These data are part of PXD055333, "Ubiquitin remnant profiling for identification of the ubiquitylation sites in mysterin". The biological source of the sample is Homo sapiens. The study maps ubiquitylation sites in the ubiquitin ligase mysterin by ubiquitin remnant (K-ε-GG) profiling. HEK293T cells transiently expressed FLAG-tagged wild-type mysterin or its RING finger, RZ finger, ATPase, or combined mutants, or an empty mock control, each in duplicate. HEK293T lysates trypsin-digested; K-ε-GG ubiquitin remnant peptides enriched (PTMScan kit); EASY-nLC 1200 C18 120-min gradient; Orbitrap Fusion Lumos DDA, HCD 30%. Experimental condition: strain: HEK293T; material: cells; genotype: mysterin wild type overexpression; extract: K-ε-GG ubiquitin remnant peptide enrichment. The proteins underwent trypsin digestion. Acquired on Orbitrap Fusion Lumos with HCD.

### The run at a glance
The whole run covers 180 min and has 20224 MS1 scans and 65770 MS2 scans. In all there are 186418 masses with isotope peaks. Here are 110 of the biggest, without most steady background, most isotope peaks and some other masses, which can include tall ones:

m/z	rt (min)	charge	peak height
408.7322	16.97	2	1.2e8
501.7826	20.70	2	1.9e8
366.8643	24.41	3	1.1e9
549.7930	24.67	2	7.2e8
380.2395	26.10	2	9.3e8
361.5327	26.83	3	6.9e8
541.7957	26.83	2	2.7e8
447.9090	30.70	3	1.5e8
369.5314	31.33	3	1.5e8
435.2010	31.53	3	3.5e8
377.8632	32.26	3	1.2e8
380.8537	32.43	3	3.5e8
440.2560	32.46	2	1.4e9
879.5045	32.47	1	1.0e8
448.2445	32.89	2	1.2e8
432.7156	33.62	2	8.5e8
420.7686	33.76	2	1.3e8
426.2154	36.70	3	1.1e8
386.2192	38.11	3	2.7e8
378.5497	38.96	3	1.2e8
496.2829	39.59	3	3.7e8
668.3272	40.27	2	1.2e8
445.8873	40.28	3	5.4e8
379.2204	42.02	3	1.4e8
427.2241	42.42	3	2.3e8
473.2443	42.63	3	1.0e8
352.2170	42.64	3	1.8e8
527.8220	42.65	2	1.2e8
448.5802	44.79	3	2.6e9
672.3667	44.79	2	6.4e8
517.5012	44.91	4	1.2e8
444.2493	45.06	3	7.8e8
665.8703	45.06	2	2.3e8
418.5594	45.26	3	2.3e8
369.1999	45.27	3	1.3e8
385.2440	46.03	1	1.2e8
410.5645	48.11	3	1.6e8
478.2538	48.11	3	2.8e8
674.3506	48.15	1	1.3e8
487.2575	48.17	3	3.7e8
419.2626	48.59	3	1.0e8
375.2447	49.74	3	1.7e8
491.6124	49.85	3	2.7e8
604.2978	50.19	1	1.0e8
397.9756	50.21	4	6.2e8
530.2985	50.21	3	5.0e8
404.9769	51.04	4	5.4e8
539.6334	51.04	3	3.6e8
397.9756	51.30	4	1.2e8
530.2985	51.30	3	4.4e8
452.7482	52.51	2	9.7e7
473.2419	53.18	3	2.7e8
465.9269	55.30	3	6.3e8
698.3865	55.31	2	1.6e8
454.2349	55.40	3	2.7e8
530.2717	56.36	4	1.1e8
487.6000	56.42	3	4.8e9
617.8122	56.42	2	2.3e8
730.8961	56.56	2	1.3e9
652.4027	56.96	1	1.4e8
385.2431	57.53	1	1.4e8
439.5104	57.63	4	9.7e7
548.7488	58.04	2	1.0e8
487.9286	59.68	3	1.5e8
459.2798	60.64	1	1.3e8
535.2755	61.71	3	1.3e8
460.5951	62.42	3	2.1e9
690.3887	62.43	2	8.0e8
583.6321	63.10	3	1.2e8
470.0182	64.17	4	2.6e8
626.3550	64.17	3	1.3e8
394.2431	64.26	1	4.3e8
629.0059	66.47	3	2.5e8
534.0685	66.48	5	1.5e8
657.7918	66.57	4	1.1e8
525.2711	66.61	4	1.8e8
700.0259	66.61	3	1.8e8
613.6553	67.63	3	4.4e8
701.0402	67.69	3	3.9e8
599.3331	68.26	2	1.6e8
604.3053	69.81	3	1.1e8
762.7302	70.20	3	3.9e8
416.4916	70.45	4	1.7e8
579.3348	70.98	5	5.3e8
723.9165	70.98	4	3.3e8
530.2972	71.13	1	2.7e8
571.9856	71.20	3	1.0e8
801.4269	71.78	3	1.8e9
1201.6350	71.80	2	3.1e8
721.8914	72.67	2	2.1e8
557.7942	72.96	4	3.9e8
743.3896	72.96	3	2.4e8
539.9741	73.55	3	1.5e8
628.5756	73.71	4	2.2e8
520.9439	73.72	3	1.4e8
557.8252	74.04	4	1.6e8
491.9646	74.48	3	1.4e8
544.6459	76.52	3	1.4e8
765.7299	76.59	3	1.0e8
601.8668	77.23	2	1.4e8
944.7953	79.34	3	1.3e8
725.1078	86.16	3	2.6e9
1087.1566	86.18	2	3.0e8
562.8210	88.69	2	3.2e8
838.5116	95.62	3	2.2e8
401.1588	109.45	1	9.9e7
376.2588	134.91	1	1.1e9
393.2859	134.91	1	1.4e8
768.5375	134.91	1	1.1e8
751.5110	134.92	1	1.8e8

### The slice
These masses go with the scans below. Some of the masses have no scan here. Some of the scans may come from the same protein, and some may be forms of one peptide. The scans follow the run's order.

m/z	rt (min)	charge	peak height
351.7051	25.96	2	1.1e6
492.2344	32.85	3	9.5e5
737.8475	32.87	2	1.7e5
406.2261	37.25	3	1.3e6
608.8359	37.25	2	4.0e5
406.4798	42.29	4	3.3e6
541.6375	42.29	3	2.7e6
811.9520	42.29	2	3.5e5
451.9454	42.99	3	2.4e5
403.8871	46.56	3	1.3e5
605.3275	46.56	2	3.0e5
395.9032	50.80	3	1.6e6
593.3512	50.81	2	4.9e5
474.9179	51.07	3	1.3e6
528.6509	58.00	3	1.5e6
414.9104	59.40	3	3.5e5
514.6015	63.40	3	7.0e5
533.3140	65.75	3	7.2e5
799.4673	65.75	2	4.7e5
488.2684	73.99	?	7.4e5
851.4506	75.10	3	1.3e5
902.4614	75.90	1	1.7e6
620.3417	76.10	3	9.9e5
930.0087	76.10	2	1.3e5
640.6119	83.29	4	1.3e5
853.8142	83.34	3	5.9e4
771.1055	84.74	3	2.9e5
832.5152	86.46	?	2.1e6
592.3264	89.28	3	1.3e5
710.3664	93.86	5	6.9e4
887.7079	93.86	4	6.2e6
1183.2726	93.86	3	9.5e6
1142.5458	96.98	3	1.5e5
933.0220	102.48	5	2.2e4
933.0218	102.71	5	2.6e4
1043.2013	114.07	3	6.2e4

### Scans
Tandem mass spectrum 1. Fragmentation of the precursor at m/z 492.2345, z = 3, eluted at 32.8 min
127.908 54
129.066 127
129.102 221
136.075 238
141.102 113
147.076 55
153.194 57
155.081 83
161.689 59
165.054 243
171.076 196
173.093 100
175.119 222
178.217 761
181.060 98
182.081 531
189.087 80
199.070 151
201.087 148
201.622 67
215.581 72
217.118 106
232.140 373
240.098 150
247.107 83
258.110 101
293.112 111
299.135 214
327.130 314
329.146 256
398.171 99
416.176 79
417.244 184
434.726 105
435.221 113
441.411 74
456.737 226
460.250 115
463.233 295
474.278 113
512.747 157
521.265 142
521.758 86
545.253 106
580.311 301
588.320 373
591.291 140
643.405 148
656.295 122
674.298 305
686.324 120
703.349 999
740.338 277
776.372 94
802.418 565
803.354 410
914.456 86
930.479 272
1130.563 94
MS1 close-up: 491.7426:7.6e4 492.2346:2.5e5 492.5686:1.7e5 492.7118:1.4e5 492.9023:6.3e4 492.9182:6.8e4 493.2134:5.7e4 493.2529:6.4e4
Best candidate: ESGAAEQVDNK[+114.0429]GR
How sure: 99%
Runners-up: -
Source protein: Rabankyrin-5 (ANKFY1, Q9P2R3)
Fragment ions: [(175.119, "y1"), (189.087, "a2"), (199.070, "b2-H2O"), (232.140, "y2"), (327.130, "b4-H2O"), (329.146, "int(AEQ)"), (398.171, "b5-H2O"), (416.176, "b5"), (456.737, "y7-H2O++"), (474.278, "y3"), (521.265, "y8-H2O++"), (588.320, "y4"), (686.324, "y5-NH3"), (703.349, "y5"), (802.418, "y6"), (930.479, "y7"), (1130.563, "y9")]

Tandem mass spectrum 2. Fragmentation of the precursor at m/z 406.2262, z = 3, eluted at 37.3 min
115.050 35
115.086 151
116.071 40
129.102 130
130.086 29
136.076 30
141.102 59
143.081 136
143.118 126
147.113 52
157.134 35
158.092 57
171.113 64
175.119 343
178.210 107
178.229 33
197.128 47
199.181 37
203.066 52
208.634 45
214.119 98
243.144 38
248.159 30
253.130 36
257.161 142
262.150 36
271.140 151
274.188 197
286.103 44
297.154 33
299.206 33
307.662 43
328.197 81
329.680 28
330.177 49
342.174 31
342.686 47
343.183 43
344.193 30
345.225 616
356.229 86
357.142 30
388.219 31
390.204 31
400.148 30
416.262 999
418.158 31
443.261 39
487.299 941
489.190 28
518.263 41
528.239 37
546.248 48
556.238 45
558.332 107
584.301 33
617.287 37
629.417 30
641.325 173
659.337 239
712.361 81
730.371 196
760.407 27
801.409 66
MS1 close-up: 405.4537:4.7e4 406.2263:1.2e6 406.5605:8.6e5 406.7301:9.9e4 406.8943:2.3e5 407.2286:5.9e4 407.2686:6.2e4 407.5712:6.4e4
Best candidate: LK[+114.0429]SDTAAAAVR
How sure: 98%
Runners-up: -
Source protein: Ubiquitin-like modifier-activating enzyme 1 (UBA1, P22314)
Fragment ions: [(115.086, "int(AA-CO)"), (143.081, "int(AA)"), (143.118, "int(AV-CO)"), (158.092, "y1-NH3"), (171.113, "int(AV)"), (175.119, "y1"), (203.066, "int(SD)"), (208.634, "y4++"), (214.119, "int(AAA)"), (257.161, "y2-NH3"), (274.188, "y2"), (328.197, "y3-NH3"), (330.177, "int(K[+114.0429]S)"), (345.225, "y3"), (356.229, "b2"), (416.262, "y4"), (443.261, "b3"), (487.299, "y5"), (546.248, "int(K[+114.0429]SDT)"), (558.332, "y6"), (641.325, "b5-H2O"), (659.337, "b5"), (712.361, "b6-H2O"), (730.371, "b6"), (801.409, "b7")]

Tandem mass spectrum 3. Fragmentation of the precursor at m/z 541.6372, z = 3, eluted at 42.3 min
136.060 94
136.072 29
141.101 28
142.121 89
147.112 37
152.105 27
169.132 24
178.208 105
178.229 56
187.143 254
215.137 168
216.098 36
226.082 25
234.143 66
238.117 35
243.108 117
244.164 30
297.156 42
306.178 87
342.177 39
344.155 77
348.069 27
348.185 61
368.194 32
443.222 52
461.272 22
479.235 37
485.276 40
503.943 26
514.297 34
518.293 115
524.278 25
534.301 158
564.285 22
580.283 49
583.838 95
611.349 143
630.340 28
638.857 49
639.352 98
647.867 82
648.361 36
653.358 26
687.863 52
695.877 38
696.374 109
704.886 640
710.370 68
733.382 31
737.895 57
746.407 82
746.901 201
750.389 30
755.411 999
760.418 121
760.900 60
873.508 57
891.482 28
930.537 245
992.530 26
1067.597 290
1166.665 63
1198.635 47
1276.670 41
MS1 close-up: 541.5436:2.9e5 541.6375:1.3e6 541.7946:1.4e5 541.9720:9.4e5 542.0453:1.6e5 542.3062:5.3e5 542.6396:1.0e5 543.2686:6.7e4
Best candidate: ITNQVHGLK[+114.0429]GLNSK
How sure: 99%
Runners-up: -
Source protein: 26S proteasome non-ATPase regulatory subunit 7 (PSMD7, P51665)
Fragment ions: [(147.112, "y1"), (187.143, "a2"), (215.137, "b2"), (216.098, "int(TN)"), (234.143, "y2"), (243.108, "int(NQ)"), (342.177, "int(NQV)"), (344.155, "int(TNQ)"), (348.185, "y3"), (443.222, "int(TNQV)"), (461.272, "y4"), (479.235, "int(NQVH)"), (503.943, "y13+++"), (518.293, "y5"), (534.301, "y9++"), (583.838, "y10++"), (638.857, "y11-H2O++"), (639.352, "y11-NH3++"), (647.867, "y11++"), (695.877, "y12-H2O++"), (696.374, "y12-NH3++"), (704.886, "y12++"), (746.407, "y13-H2O++"), (746.901, "y13-NH3++"), (750.389, "b7"), (755.411, "y13++"), (873.508, "y7"), (930.537, "y8"), (1067.597, "y9"), (1166.665, "y10")]

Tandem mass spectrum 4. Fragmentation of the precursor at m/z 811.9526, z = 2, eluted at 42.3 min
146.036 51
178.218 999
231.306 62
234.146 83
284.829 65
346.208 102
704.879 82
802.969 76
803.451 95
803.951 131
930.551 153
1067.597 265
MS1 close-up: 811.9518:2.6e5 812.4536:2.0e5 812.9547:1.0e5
The same neutral mass as scan 3, at another charge and at about the same time. Shared peaks include scan 3's y2, y8, y9 and y12++.
Best candidate: ITNQVHGLK[+114.0429]GLNSK
How sure: 90%
Runners-up: -
Source protein: 26S proteasome non-ATPase regulatory subunit 7 (PSMD7, P51665)
Fragment ions: [(234.146, "y2"), (704.879, "y12++"), (803.451, "precursor-NH3++"), (803.951, "precursor-NH3++ M+1"), (930.551, "y8"), (1067.597, "y9")]

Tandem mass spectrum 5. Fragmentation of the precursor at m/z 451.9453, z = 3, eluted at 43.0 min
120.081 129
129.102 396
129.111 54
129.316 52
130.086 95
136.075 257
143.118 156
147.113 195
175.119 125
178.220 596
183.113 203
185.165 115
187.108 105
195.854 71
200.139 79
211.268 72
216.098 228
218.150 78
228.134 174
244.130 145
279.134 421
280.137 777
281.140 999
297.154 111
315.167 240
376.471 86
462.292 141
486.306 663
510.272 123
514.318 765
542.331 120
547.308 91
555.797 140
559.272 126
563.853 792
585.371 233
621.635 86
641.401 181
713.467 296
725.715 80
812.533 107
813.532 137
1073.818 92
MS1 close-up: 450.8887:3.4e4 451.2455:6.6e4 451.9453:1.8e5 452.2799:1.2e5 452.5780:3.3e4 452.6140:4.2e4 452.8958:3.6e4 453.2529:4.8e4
Best candidate: GGIVSQVKVPK[+114.0429]K
How sure: 99%
Runners-up: -
Source protein: Ubiquitin-like modifier-activating enzyme 1 (UBA1, P22314)
Fragment ions: [(129.102, "y1-H2O"), (130.086, "y1-NH3"), (147.113, "y1"), (200.139, "a3"), (228.134, "b3"), (297.154, "int(VSQ-H2O)"), (315.167, "int(VSQ)"), (462.292, "y7-NH3++"), (486.306, "y3"), (514.318, "y8++"), (563.853, "y9++"), (585.371, "y4"), (713.467, "y5"), (812.533, "y6")]

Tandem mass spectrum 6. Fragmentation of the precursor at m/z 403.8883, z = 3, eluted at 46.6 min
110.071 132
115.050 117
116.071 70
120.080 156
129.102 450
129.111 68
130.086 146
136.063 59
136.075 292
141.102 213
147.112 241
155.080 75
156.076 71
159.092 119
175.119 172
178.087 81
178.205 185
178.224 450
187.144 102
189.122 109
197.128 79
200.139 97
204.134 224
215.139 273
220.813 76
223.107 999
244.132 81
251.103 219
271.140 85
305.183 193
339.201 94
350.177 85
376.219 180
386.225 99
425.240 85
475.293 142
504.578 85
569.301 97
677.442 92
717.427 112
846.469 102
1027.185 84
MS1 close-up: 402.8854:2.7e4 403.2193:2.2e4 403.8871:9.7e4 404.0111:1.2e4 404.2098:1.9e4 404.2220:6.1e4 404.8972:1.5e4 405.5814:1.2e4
Best candidate: SYLEK[+114.0429]VATGK
How sure: 99%
Runners-up: -
Source protein: 26S proteasome non-ATPase regulatory subunit 7 (PSMD7, P51665)
Fragment ions: [(129.102, "y1-H2O"), (130.086, "y1-NH3"), (136.075, "imm(Y)"), (147.112, "y1"), (204.134, "y2"), (223.107, "a2"), (251.103, "b2"), (305.183, "y3"), (376.219, "y4"), (475.293, "y5"), (717.427, "y6"), (846.469, "y7")]

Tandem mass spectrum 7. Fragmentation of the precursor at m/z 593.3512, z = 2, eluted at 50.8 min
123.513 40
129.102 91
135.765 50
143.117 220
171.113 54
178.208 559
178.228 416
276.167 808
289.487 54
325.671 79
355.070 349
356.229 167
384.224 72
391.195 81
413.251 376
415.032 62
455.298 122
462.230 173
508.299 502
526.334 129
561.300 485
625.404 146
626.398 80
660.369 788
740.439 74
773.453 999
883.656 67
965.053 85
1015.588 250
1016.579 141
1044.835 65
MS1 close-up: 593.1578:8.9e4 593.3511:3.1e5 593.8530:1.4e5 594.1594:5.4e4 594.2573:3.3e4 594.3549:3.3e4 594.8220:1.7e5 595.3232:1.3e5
Best candidate: GIK[+114.0429]LVVADTR
How sure: 99%
Runners-up: -
Source protein: Ubiquitin-like modifier-activating enzyme 1 (UBA1, P22314)
Fragment ions: [(143.117, "a2"), (171.113, "b2"), (276.167, "y2"), (356.229, "int(IK[+114.0429])"), (391.195, "y3"), (413.251, "b3"), (455.298, "int(K[+114.0429]LV)"), (462.230, "y4"), (508.299, "y8++"), (526.334, "b4"), (561.300, "y5"), (625.404, "b5"), (660.369, "y6"), (773.453, "y7"), (1015.588, "y8")]

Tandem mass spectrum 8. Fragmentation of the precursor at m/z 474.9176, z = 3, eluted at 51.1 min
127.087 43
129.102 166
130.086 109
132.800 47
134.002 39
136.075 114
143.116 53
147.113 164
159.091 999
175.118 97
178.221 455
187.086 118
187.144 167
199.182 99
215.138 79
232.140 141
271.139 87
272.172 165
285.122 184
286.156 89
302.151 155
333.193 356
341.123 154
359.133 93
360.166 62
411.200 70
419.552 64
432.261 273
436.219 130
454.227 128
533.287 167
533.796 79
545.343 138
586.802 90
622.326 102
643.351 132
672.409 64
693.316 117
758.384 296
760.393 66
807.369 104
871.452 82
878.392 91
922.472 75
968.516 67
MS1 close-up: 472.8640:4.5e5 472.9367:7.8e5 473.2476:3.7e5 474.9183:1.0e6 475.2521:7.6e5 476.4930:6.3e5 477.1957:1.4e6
Best candidate: YK[+114.0429]ASENAIVWK
How sure: 99%
Runners-up: -
Source protein: AP-2 complex subunit mu (AP2M1, Q96CW1)
Fragment ions: [(129.102, "y1-H2O"), (130.086, "y1-NH3"), (136.075, "imm(Y)"), (147.113, "y1"), (159.091, "imm(W)"), (333.193, "y2"), (432.261, "y3"), (545.343, "y4"), (693.316, "b5"), (807.369, "b6"), (878.392, "b7")]

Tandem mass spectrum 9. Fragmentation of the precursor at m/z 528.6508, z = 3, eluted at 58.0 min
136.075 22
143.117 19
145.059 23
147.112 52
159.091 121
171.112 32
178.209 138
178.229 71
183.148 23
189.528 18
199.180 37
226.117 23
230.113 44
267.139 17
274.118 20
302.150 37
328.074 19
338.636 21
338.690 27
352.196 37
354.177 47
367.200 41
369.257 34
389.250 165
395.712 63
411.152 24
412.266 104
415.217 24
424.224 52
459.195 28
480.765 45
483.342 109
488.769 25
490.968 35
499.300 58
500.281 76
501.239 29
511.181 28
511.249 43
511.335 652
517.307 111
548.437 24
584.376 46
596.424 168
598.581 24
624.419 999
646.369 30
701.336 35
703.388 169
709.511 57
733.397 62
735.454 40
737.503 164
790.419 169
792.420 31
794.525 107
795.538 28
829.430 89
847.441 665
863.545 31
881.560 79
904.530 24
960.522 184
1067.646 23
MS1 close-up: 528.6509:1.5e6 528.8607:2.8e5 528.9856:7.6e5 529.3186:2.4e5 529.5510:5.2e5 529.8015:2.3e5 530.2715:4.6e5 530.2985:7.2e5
Best candidate: RVVGVLLGSWQK[+114.0429]K
How sure: 80%
Runners-up: RVVGVLLGSWQKK[+114.0429] (20%)
Source protein: 26S proteasome non-ATPase regulatory subunit 7 (PSMD7, P51665)
Fragment ions (first sequence): [(143.117, "int(LG-CO)"), (145.059, "int(GS)"), (147.112, "y1"), (159.091, "imm(W)"), (171.112, "int(LG)"), (274.118, "int(SW)"), (352.196, "y4++"), (369.257, "b7++"), (389.250, "y2"), (395.712, "y5++"), (412.266, "b4"), (415.217, "y6-H2O++"), (424.224, "y6++"), (459.195, "int(GSWQ)"), (480.765, "y7++"), (483.342, "a5"), (499.300, "y3-H2O"), (500.281, "y3-NH3"), (511.335, "b5"), (517.307, "y3"), (596.424, "a6"), (624.419, "b6"), (703.388, "y4"), (709.511, "a7"), (737.503, "b7"), (790.419, "y5"), (794.525, "b8"), (829.430, "y6-H2O"), (847.441, "y6"), (863.545, "b9-H2O"), (881.560, "b9"), (960.522, "y7")]

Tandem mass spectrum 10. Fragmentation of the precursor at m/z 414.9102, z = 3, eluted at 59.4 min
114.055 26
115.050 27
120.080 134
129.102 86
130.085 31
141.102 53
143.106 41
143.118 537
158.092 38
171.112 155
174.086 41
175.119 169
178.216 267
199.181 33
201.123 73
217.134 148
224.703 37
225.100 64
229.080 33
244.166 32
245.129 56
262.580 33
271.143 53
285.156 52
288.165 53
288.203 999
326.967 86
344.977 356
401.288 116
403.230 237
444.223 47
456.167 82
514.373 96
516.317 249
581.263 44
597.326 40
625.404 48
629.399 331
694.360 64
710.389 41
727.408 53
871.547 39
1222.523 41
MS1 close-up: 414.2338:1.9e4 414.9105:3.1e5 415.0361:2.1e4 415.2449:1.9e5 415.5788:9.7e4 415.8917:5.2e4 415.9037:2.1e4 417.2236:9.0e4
Best candidate: GLNSK[+114.0429]LLDIR
How sure: 99%
Runners-up: -
Source protein: 26S proteasome non-ATPase regulatory subunit 7 (PSMD7, P51665)
Fragment ions: [(143.118, "a2"), (158.092, "y1-NH3"), (171.112, "b2"), (175.119, "y1"), (285.156, "b3"), (288.203, "y2"), (403.230, "y3"), (444.223, "int(NSK[+114.0429])"), (516.317, "y4"), (629.399, "y5"), (710.389, "b6-NH3"), (727.408, "b6")]

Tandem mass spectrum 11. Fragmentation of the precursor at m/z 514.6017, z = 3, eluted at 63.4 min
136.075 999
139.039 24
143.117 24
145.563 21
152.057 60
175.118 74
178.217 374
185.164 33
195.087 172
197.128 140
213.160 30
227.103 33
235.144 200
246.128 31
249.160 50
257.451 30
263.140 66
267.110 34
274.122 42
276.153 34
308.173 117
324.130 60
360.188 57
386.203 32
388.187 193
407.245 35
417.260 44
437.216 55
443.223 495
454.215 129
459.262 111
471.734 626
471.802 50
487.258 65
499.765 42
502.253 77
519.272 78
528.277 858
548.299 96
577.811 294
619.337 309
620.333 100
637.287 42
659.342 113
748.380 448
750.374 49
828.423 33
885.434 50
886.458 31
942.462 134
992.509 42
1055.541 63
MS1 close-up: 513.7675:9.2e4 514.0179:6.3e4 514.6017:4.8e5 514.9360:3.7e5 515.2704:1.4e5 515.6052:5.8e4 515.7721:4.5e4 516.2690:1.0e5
Best candidate: [-17.0265]-QLYVLGHEAMK[+114.0429]R
How sure: 99%
Runners-up: -
Source protein: Ubiquitin-like modifier-activating enzyme 1 (UBA1, P22314)
Fragment ions: [(136.075, "imm(Y)"), (175.118, "y1"), (185.164, "int(VL-CO)"), (195.087, "int(GH)"), (197.128, "a2"), (213.160, "int(VL)"), (235.144, "int(YV-CO)"), (263.140, "int(YV)"), (267.110, "int(HE)"), (308.173, "int(LGH)"), (324.130, "int(GHE)"), (388.187, "b3"), (417.260, "y2"), (437.216, "int(LGHE)"), (443.223, "y6++"), (459.262, "a4"), (471.734, "y7++"), (487.258, "b4"), (519.272, "y8-H2O++"), (528.277, "y8++"), (548.299, "y3"), (577.811, "y9++"), (619.337, "y4"), (659.342, "y10++"), (748.380, "y5"), (885.434, "y6"), (942.462, "y7"), (1055.541, "y8")]

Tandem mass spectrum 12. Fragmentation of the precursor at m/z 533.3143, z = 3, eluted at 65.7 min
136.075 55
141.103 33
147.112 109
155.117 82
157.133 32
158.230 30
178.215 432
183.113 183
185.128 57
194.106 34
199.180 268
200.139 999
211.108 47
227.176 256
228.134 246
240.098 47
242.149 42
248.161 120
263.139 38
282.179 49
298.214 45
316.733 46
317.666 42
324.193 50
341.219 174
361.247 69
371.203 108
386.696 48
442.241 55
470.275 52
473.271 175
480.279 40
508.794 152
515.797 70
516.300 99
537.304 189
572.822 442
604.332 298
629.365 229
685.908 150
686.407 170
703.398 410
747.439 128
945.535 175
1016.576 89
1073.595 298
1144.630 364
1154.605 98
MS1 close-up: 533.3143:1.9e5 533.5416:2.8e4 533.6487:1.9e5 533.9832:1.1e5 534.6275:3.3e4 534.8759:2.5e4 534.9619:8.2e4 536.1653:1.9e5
Best candidate: NLLLAGAK[+114.0429]VNELTK
How sure: 99%
Runners-up: -
Source protein: Rabankyrin-5 (ANKFY1, Q9P2R3)
Fragment ions: [(147.112, "y1"), (157.133, "int(LA-CO)"), (185.128, "int(LA)"), (199.180, "int(LL-CO)"), (200.139, "a2"), (211.108, "b2-NH3"), (227.176, "int(LL)"), (228.134, "b2"), (242.149, "int(LAG)"), (248.161, "y2"), (298.214, "int(LLA)"), (324.193, "b3-NH3"), (341.219, "b3"), (361.247, "y3"), (371.203, "int(GAK[+114.0429])"), (442.241, "int(AGAK[+114.0429])"), (470.275, "int(GAK[+114.0429]V)"), (473.271, "y7++"), (508.794, "y8++"), (537.304, "y9++"), (572.822, "y10++"), (604.332, "y5"), (629.365, "y11++"), (685.908, "y12++"), (686.407, "y12++ M+1"), (703.398, "y6"), (945.535, "y7"), (1016.576, "y8"), (1073.595, "y9"), (1144.630, "y10")]

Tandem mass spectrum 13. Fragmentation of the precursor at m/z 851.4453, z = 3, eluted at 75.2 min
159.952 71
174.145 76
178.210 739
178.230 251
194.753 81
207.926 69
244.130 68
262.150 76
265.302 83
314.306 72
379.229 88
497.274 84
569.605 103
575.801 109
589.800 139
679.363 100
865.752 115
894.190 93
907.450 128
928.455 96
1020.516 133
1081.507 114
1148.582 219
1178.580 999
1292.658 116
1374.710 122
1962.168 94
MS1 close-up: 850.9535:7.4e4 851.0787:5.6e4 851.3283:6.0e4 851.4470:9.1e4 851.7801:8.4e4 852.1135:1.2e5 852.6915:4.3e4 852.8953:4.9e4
Best candidate: ANALHATNNLQIIPDFSLK[+114.0429]DSR
How sure: 90%
Runners-up: -
Source protein: Rabankyrin-5 (ANKFY1, Q9P2R3)
Fragment ions: [(262.150, "y2"), (589.800, "y9++"), (679.363, "b7"), (907.450, "b9"), (1020.516, "b10"), (1081.507, "y8"), (1148.582, "b11"), (1178.580, "y9")]

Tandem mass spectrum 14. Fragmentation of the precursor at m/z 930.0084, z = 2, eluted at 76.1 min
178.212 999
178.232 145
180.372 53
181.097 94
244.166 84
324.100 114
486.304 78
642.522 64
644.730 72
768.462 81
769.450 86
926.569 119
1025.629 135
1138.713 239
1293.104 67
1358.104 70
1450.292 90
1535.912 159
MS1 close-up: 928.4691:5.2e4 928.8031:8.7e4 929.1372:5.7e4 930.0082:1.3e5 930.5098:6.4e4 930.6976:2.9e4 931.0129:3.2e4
Best candidate: YC[+57.0215]PNSVLVIIDVK[+114.0429]PK
How sure: 90%
Runners-up: -
Source protein: 26S proteasome non-ATPase regulatory subunit 7 (PSMD7, P51665)
Fragment ions: [(244.166, "y2"), (324.100, "b2"), (486.304, "y3"), (768.462, "y13++"), (926.569, "y7"), (1025.629, "y8"), (1138.713, "y9"), (1535.912, "y13")]

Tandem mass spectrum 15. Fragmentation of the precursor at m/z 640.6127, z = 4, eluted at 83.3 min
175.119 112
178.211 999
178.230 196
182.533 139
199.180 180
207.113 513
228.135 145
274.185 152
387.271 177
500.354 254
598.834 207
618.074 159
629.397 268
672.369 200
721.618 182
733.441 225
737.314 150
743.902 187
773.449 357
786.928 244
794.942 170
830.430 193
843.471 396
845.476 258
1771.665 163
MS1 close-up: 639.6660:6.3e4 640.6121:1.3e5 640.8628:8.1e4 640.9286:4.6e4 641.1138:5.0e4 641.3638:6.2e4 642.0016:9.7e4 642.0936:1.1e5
Best candidate: VQDASK[+114.0429]LTPLHLAVQAGSEIIVR
How sure: 90%
Runners-up: -
Source protein: Rabankyrin-5 (ANKFY1, Q9P2R3)
Fragment ions: [(175.119, "y1"), (228.135, "b2"), (274.185, "y2"), (387.271, "y3"), (500.354, "y4"), (629.397, "y5"), (773.449, "y7")]

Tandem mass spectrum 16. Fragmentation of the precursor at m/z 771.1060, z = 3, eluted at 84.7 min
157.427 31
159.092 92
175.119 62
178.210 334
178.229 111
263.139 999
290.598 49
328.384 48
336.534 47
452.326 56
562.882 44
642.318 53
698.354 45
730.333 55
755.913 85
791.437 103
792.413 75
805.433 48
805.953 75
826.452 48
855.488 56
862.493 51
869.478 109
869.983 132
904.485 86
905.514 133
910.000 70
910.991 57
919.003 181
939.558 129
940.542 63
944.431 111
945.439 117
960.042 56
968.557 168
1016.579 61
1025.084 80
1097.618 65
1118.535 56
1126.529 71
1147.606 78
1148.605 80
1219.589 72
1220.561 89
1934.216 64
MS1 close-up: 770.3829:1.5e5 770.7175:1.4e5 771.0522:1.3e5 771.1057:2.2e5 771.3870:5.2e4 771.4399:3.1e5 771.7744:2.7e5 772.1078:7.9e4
Best candidate: KPLLESGTLGTK[+114.0429]GNVQVVIPF
How sure: 99%
Runners-up: -
Source protein: Ubiquitin-like modifier-activating enzyme 1 (UBA1, P22314)
Fragment ions: [(263.139, "y2"), (452.326, "b4"), (755.913, "b14++"), (805.433, "b15++"), (826.452, "b8"), (869.478, "b16++"), (869.983, "b16++ M+1"), (910.000, "b17-H2O++"), (919.003, "b17++"), (939.558, "b9"), (960.042, "b18-NH3++"), (968.557, "b18++"), (1016.579, "b19-NH3++"), (1025.084, "b19++"), (1097.618, "b11")]

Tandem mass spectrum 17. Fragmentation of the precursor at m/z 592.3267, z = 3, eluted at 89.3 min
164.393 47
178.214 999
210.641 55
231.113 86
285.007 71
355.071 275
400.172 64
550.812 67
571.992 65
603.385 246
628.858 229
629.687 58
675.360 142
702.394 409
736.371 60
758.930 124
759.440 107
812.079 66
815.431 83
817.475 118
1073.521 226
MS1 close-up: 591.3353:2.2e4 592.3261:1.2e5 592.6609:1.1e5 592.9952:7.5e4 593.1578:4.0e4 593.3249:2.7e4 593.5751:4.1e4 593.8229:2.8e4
Best candidate: [-17.0265]-QFLFRPWDVTK[+114.0429]LK
How sure: 85%
Runners-up: [-17.0265]-QFLFRPWDVTKLK[+114.0429] (10%)
Source protein: Ubiquitin-like modifier-activating enzyme 1 (UBA1, P22314)
Fragment ions (first sequence): [(231.113, "a2"), (550.812, "y8++"), (603.385, "y4"), (628.858, "y9++"), (675.360, "b5"), (702.394, "y10++"), (758.930, "y11++"), (817.475, "y6"), (1073.521, "b8")]

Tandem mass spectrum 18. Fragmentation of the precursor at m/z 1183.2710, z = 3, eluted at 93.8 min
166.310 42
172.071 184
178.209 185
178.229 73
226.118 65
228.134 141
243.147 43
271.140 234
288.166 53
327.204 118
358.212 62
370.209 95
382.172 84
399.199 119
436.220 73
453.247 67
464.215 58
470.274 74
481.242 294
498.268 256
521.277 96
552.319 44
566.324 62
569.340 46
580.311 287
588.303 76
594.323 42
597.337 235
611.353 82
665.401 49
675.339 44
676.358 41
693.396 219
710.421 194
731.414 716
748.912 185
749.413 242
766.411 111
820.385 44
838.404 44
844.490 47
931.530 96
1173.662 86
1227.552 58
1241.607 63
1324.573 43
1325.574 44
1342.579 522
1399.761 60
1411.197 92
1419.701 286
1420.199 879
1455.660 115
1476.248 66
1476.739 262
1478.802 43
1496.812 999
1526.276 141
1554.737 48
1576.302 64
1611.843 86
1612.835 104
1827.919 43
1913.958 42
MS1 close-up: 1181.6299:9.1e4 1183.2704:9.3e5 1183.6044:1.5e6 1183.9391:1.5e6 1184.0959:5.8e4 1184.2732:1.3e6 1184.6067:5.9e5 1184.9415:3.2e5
Best candidate: GNVQVVIPFLTESYSSSQDPPEK[+114.0429]SIPIC[+57.0215]TLK
How sure: 98%
Runners-up: -
Source protein: Ubiquitin-like modifier-activating enzyme 1 (UBA1, P22314)
Fragment ions: [(172.071, "b2"), (228.134, "int(VQ)"), (243.147, "a3"), (271.140, "b3"), (327.204, "int(VQV)"), (358.212, "int(IPF)"), (382.172, "b4-NH3"), (399.199, "b4"), (470.274, "a5"), (481.242, "b5-NH3"), (498.268, "b5"), (521.277, "y4"), (569.340, "a6"), (580.311, "b6-NH3"), (588.303, "int(PFLTE)"), (597.337, "b6"), (675.339, "int(PFLTES)"), (693.396, "b7-NH3"), (710.421, "b7"), (731.414, "y6"), (748.912, "y12++"), (749.413, "y12++ M+1"), (766.411, "int(PPEK[+114.0429]SI)"), (844.490, "y7"), (931.530, "y8"), (1173.662, "y9"), (1399.761, "y11"), (1411.197, "y24-NH3++"), (1419.701, "y24++"), (1420.199, "y24++ M+1"), (1476.248, "y25++"), (1478.802, "y12-H2O"), (1496.812, "y12"), (1611.843, "y13"), (1612.835, "y13 M+1"), (1913.958, "y16")]

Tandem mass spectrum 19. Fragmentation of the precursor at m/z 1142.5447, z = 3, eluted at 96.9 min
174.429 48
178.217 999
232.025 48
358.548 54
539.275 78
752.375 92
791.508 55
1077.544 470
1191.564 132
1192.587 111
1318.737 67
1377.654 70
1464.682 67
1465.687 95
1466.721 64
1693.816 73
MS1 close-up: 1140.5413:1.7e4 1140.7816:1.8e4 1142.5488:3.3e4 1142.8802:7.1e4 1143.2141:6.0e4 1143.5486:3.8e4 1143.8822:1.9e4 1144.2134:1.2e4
Best candidate: SDSWSLANLSSTK[+114.0429]ELDLSDANPEVTMTMLR
How sure: 60%
Runners-up: something else (40%)
Source protein: Rabankyrin-5 (ANKFY1, Q9P2R3), if the peptide is right
Fragment ions: [(539.275, "y9++"), (752.375, "y6"), (1077.544, "y9"), (1377.654, "y12"), (1464.682, "y13"), (1465.687, "y13 M+1"), (1466.721, "y26-H2O++")]

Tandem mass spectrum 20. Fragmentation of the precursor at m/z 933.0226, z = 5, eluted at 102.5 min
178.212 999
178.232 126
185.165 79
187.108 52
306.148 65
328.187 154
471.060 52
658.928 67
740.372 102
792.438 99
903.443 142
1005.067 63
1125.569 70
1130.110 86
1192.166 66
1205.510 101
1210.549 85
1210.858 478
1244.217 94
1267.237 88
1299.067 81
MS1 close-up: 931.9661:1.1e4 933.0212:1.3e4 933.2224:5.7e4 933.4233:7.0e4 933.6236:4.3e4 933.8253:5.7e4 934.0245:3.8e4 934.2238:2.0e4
Best candidate: VLDVSNSFAVPFDEDDKDDSVWFLDHDYLENMYGM[+15.9949]FK[+114.0429]K
How sure: 55%
Runners-up: something else (45%)
Source protein: 26S proteasome non-ATPase regulatory subunit 7 (PSMD7, P51665), if the peptide is right
Fragment ions: [(185.165, "a2"), (328.187, "b3"), (740.372, "y5"), (903.443, "y6"), (1267.237, "y30+++")]

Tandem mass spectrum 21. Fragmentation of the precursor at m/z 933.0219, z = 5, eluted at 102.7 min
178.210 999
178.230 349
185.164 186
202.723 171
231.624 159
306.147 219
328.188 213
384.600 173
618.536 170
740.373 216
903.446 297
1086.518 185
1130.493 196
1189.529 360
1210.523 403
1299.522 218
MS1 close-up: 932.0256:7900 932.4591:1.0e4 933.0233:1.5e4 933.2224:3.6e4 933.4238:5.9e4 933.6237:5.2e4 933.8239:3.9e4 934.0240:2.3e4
Best candidate: VLDVSNSFAVPFDEDDKDDSVWFLDHDYLENMYGM[+15.9949]FK[+114.0429]K
How sure: 55%
Runners-up: something else (45%)
Source protein: 26S proteasome non-ATPase regulatory subunit 7 (PSMD7, P51665), if the peptide is right
Fragment ions: [(185.164, "a2"), (306.147, "int(SFA)"), (328.188, "b3"), (740.373, "y5"), (903.446, "y6"), (1210.523, "y28+++")]

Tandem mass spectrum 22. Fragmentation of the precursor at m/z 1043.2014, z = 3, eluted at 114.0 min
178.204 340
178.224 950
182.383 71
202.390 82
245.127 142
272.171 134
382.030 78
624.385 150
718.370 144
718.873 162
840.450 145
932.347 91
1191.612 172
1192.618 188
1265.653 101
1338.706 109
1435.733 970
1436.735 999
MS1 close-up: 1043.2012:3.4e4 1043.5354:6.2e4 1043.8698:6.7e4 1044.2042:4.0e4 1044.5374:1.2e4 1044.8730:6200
Best candidate: QLDSYK[+114.0429]N[+0.9840]GFLNLALPFFGFSEPLAAPR
How sure: 50%
Runners-up: QLDSYK[+114.0429]NGFLN[+0.9840]LALPFFGFSEPLAAPR (10%); something else (40%)
Source protein: Ubiquitin-like modifier-activating enzyme 1 (UBA1, P22314), if the peptide is right
Fragment ions (first sequence): [(272.171, "y2"), (624.385, "y6"), (718.370, "y13++"), (718.873, "y13++ M+1"), (840.450, "y8"), (1191.612, "y11"), (1192.618, "y11 M+1"), (1435.733, "y13"), (1436.735, "y13 M+1")]

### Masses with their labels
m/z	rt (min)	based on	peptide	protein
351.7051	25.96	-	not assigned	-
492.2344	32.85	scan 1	ESGAAEQVDNK[+114.0429]GR	ANKFY1
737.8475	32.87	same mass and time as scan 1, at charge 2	ESGAAEQVDNK[+114.0429]GR	ANKFY1
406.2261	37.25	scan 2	LK[+114.0429]SDTAAAAVR	UBA1
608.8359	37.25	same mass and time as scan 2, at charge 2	LK[+114.0429]SDTAAAAVR	UBA1
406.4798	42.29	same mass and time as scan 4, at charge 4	ITNQVHGLK[+114.0429]GLNSK	PSMD7
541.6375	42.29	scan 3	ITNQVHGLK[+114.0429]GLNSK	PSMD7
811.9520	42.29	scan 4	ITNQVHGLK[+114.0429]GLNSK	PSMD7
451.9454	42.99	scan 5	GGIVSQVKVPK[+114.0429]K	UBA1
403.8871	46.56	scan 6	SYLEK[+114.0429]VATGK	PSMD7
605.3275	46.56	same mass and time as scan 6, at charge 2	SYLEK[+114.0429]VATGK	PSMD7
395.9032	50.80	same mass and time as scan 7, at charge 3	GIK[+114.0429]LVVADTR	UBA1
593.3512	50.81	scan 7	GIK[+114.0429]LVVADTR	UBA1
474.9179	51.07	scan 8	YK[+114.0429]ASENAIVWK	AP2M1
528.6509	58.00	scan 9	RVVGVLLGSWQK[+114.0429]K (site uncertain)	PSMD7
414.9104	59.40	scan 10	GLNSK[+114.0429]LLDIR	PSMD7
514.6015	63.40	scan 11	[-17.0265]-QLYVLGHEAMK[+114.0429]R	UBA1
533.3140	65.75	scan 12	NLLLAGAK[+114.0429]VNELTK	ANKFY1
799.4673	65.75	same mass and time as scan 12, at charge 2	NLLLAGAK[+114.0429]VNELTK	ANKFY1
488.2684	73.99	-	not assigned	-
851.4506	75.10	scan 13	ANALHATNNLQIIPDFSLK[+114.0429]DSR	ANKFY1
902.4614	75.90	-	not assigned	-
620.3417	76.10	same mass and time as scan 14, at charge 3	YC[+57.0215]PNSVLVIIDVK[+114.0429]PK	PSMD7
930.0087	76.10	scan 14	YC[+57.0215]PNSVLVIIDVK[+114.0429]PK	PSMD7
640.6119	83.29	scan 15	VQDASK[+114.0429]LTPLHLAVQAGSEIIVR	ANKFY1
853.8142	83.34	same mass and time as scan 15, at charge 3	VQDASK[+114.0429]LTPLHLAVQAGSEIIVR	ANKFY1
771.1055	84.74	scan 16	KPLLESGTLGTK[+114.0429]GNVQVVIPF	UBA1
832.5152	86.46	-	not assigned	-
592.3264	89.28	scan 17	[-17.0265]-QFLFRPWDVTK[+114.0429]LK (site uncertain)	UBA1
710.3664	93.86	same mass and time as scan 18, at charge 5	GNVQVVIPFLTESYSSSQDPPEK[+114.0429]SIPIC[+57.0215]TLK	UBA1
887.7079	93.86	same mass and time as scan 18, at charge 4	GNVQVVIPFLTESYSSSQDPPEK[+114.0429]SIPIC[+57.0215]TLK	UBA1
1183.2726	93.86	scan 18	GNVQVVIPFLTESYSSSQDPPEK[+114.0429]SIPIC[+57.0215]TLK	UBA1
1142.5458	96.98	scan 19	SDSWSLANLSSTK[+114.0429]ELDLSDANPEVTMTMLR (uncertain)	ANKFY1, if the peptide is right
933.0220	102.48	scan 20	VLDVSNSFAVPFDEDDKDDSVWFLDHDYLENMYGM[+15.9949]FK[+114.0429]K (uncertain)	PSMD7, if the peptide is right
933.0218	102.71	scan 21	VLDVSNSFAVPFDEDDKDDSVWFLDHDYLENMYGM[+15.9949]FK[+114.0429]K (uncertain)	PSMD7, if the peptide is right
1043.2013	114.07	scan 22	QLDSYK[+114.0429]N[+0.9840]GFLNLALPFFGFSEPLAAPR (only a guess)	UBA1, if the peptide is right

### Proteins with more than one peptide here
- Scans 1, 12, 13 and 15: 4 peptides of Rabankyrin-5 (ANKFY1, Q9P2R3). These scans cover residues 567-588, 860-872 and 901-937 of its 1169 residues. Scan 19 may belong here too.
- Scans 2, 5, 7, 11, 16, 17 and 18: 7 peptides of Ubiquitin-like modifier-activating enzyme 1 (UBA1, P22314). These scans cover residues 58-69, 183-192, 289-300, 516-537 and 593-635 of its 1058 residues. Scan 22 may belong here too.
- Scans 3, 4, 6, 9, 10 and 14: 5 peptides of 26S proteasome non-ATPase regulatory subunit 7 (PSMD7, P51665). These scans cover residues 34-46, 115-129 and 191-219 of its 324 residues. Scans 20 and 21 may belong here too.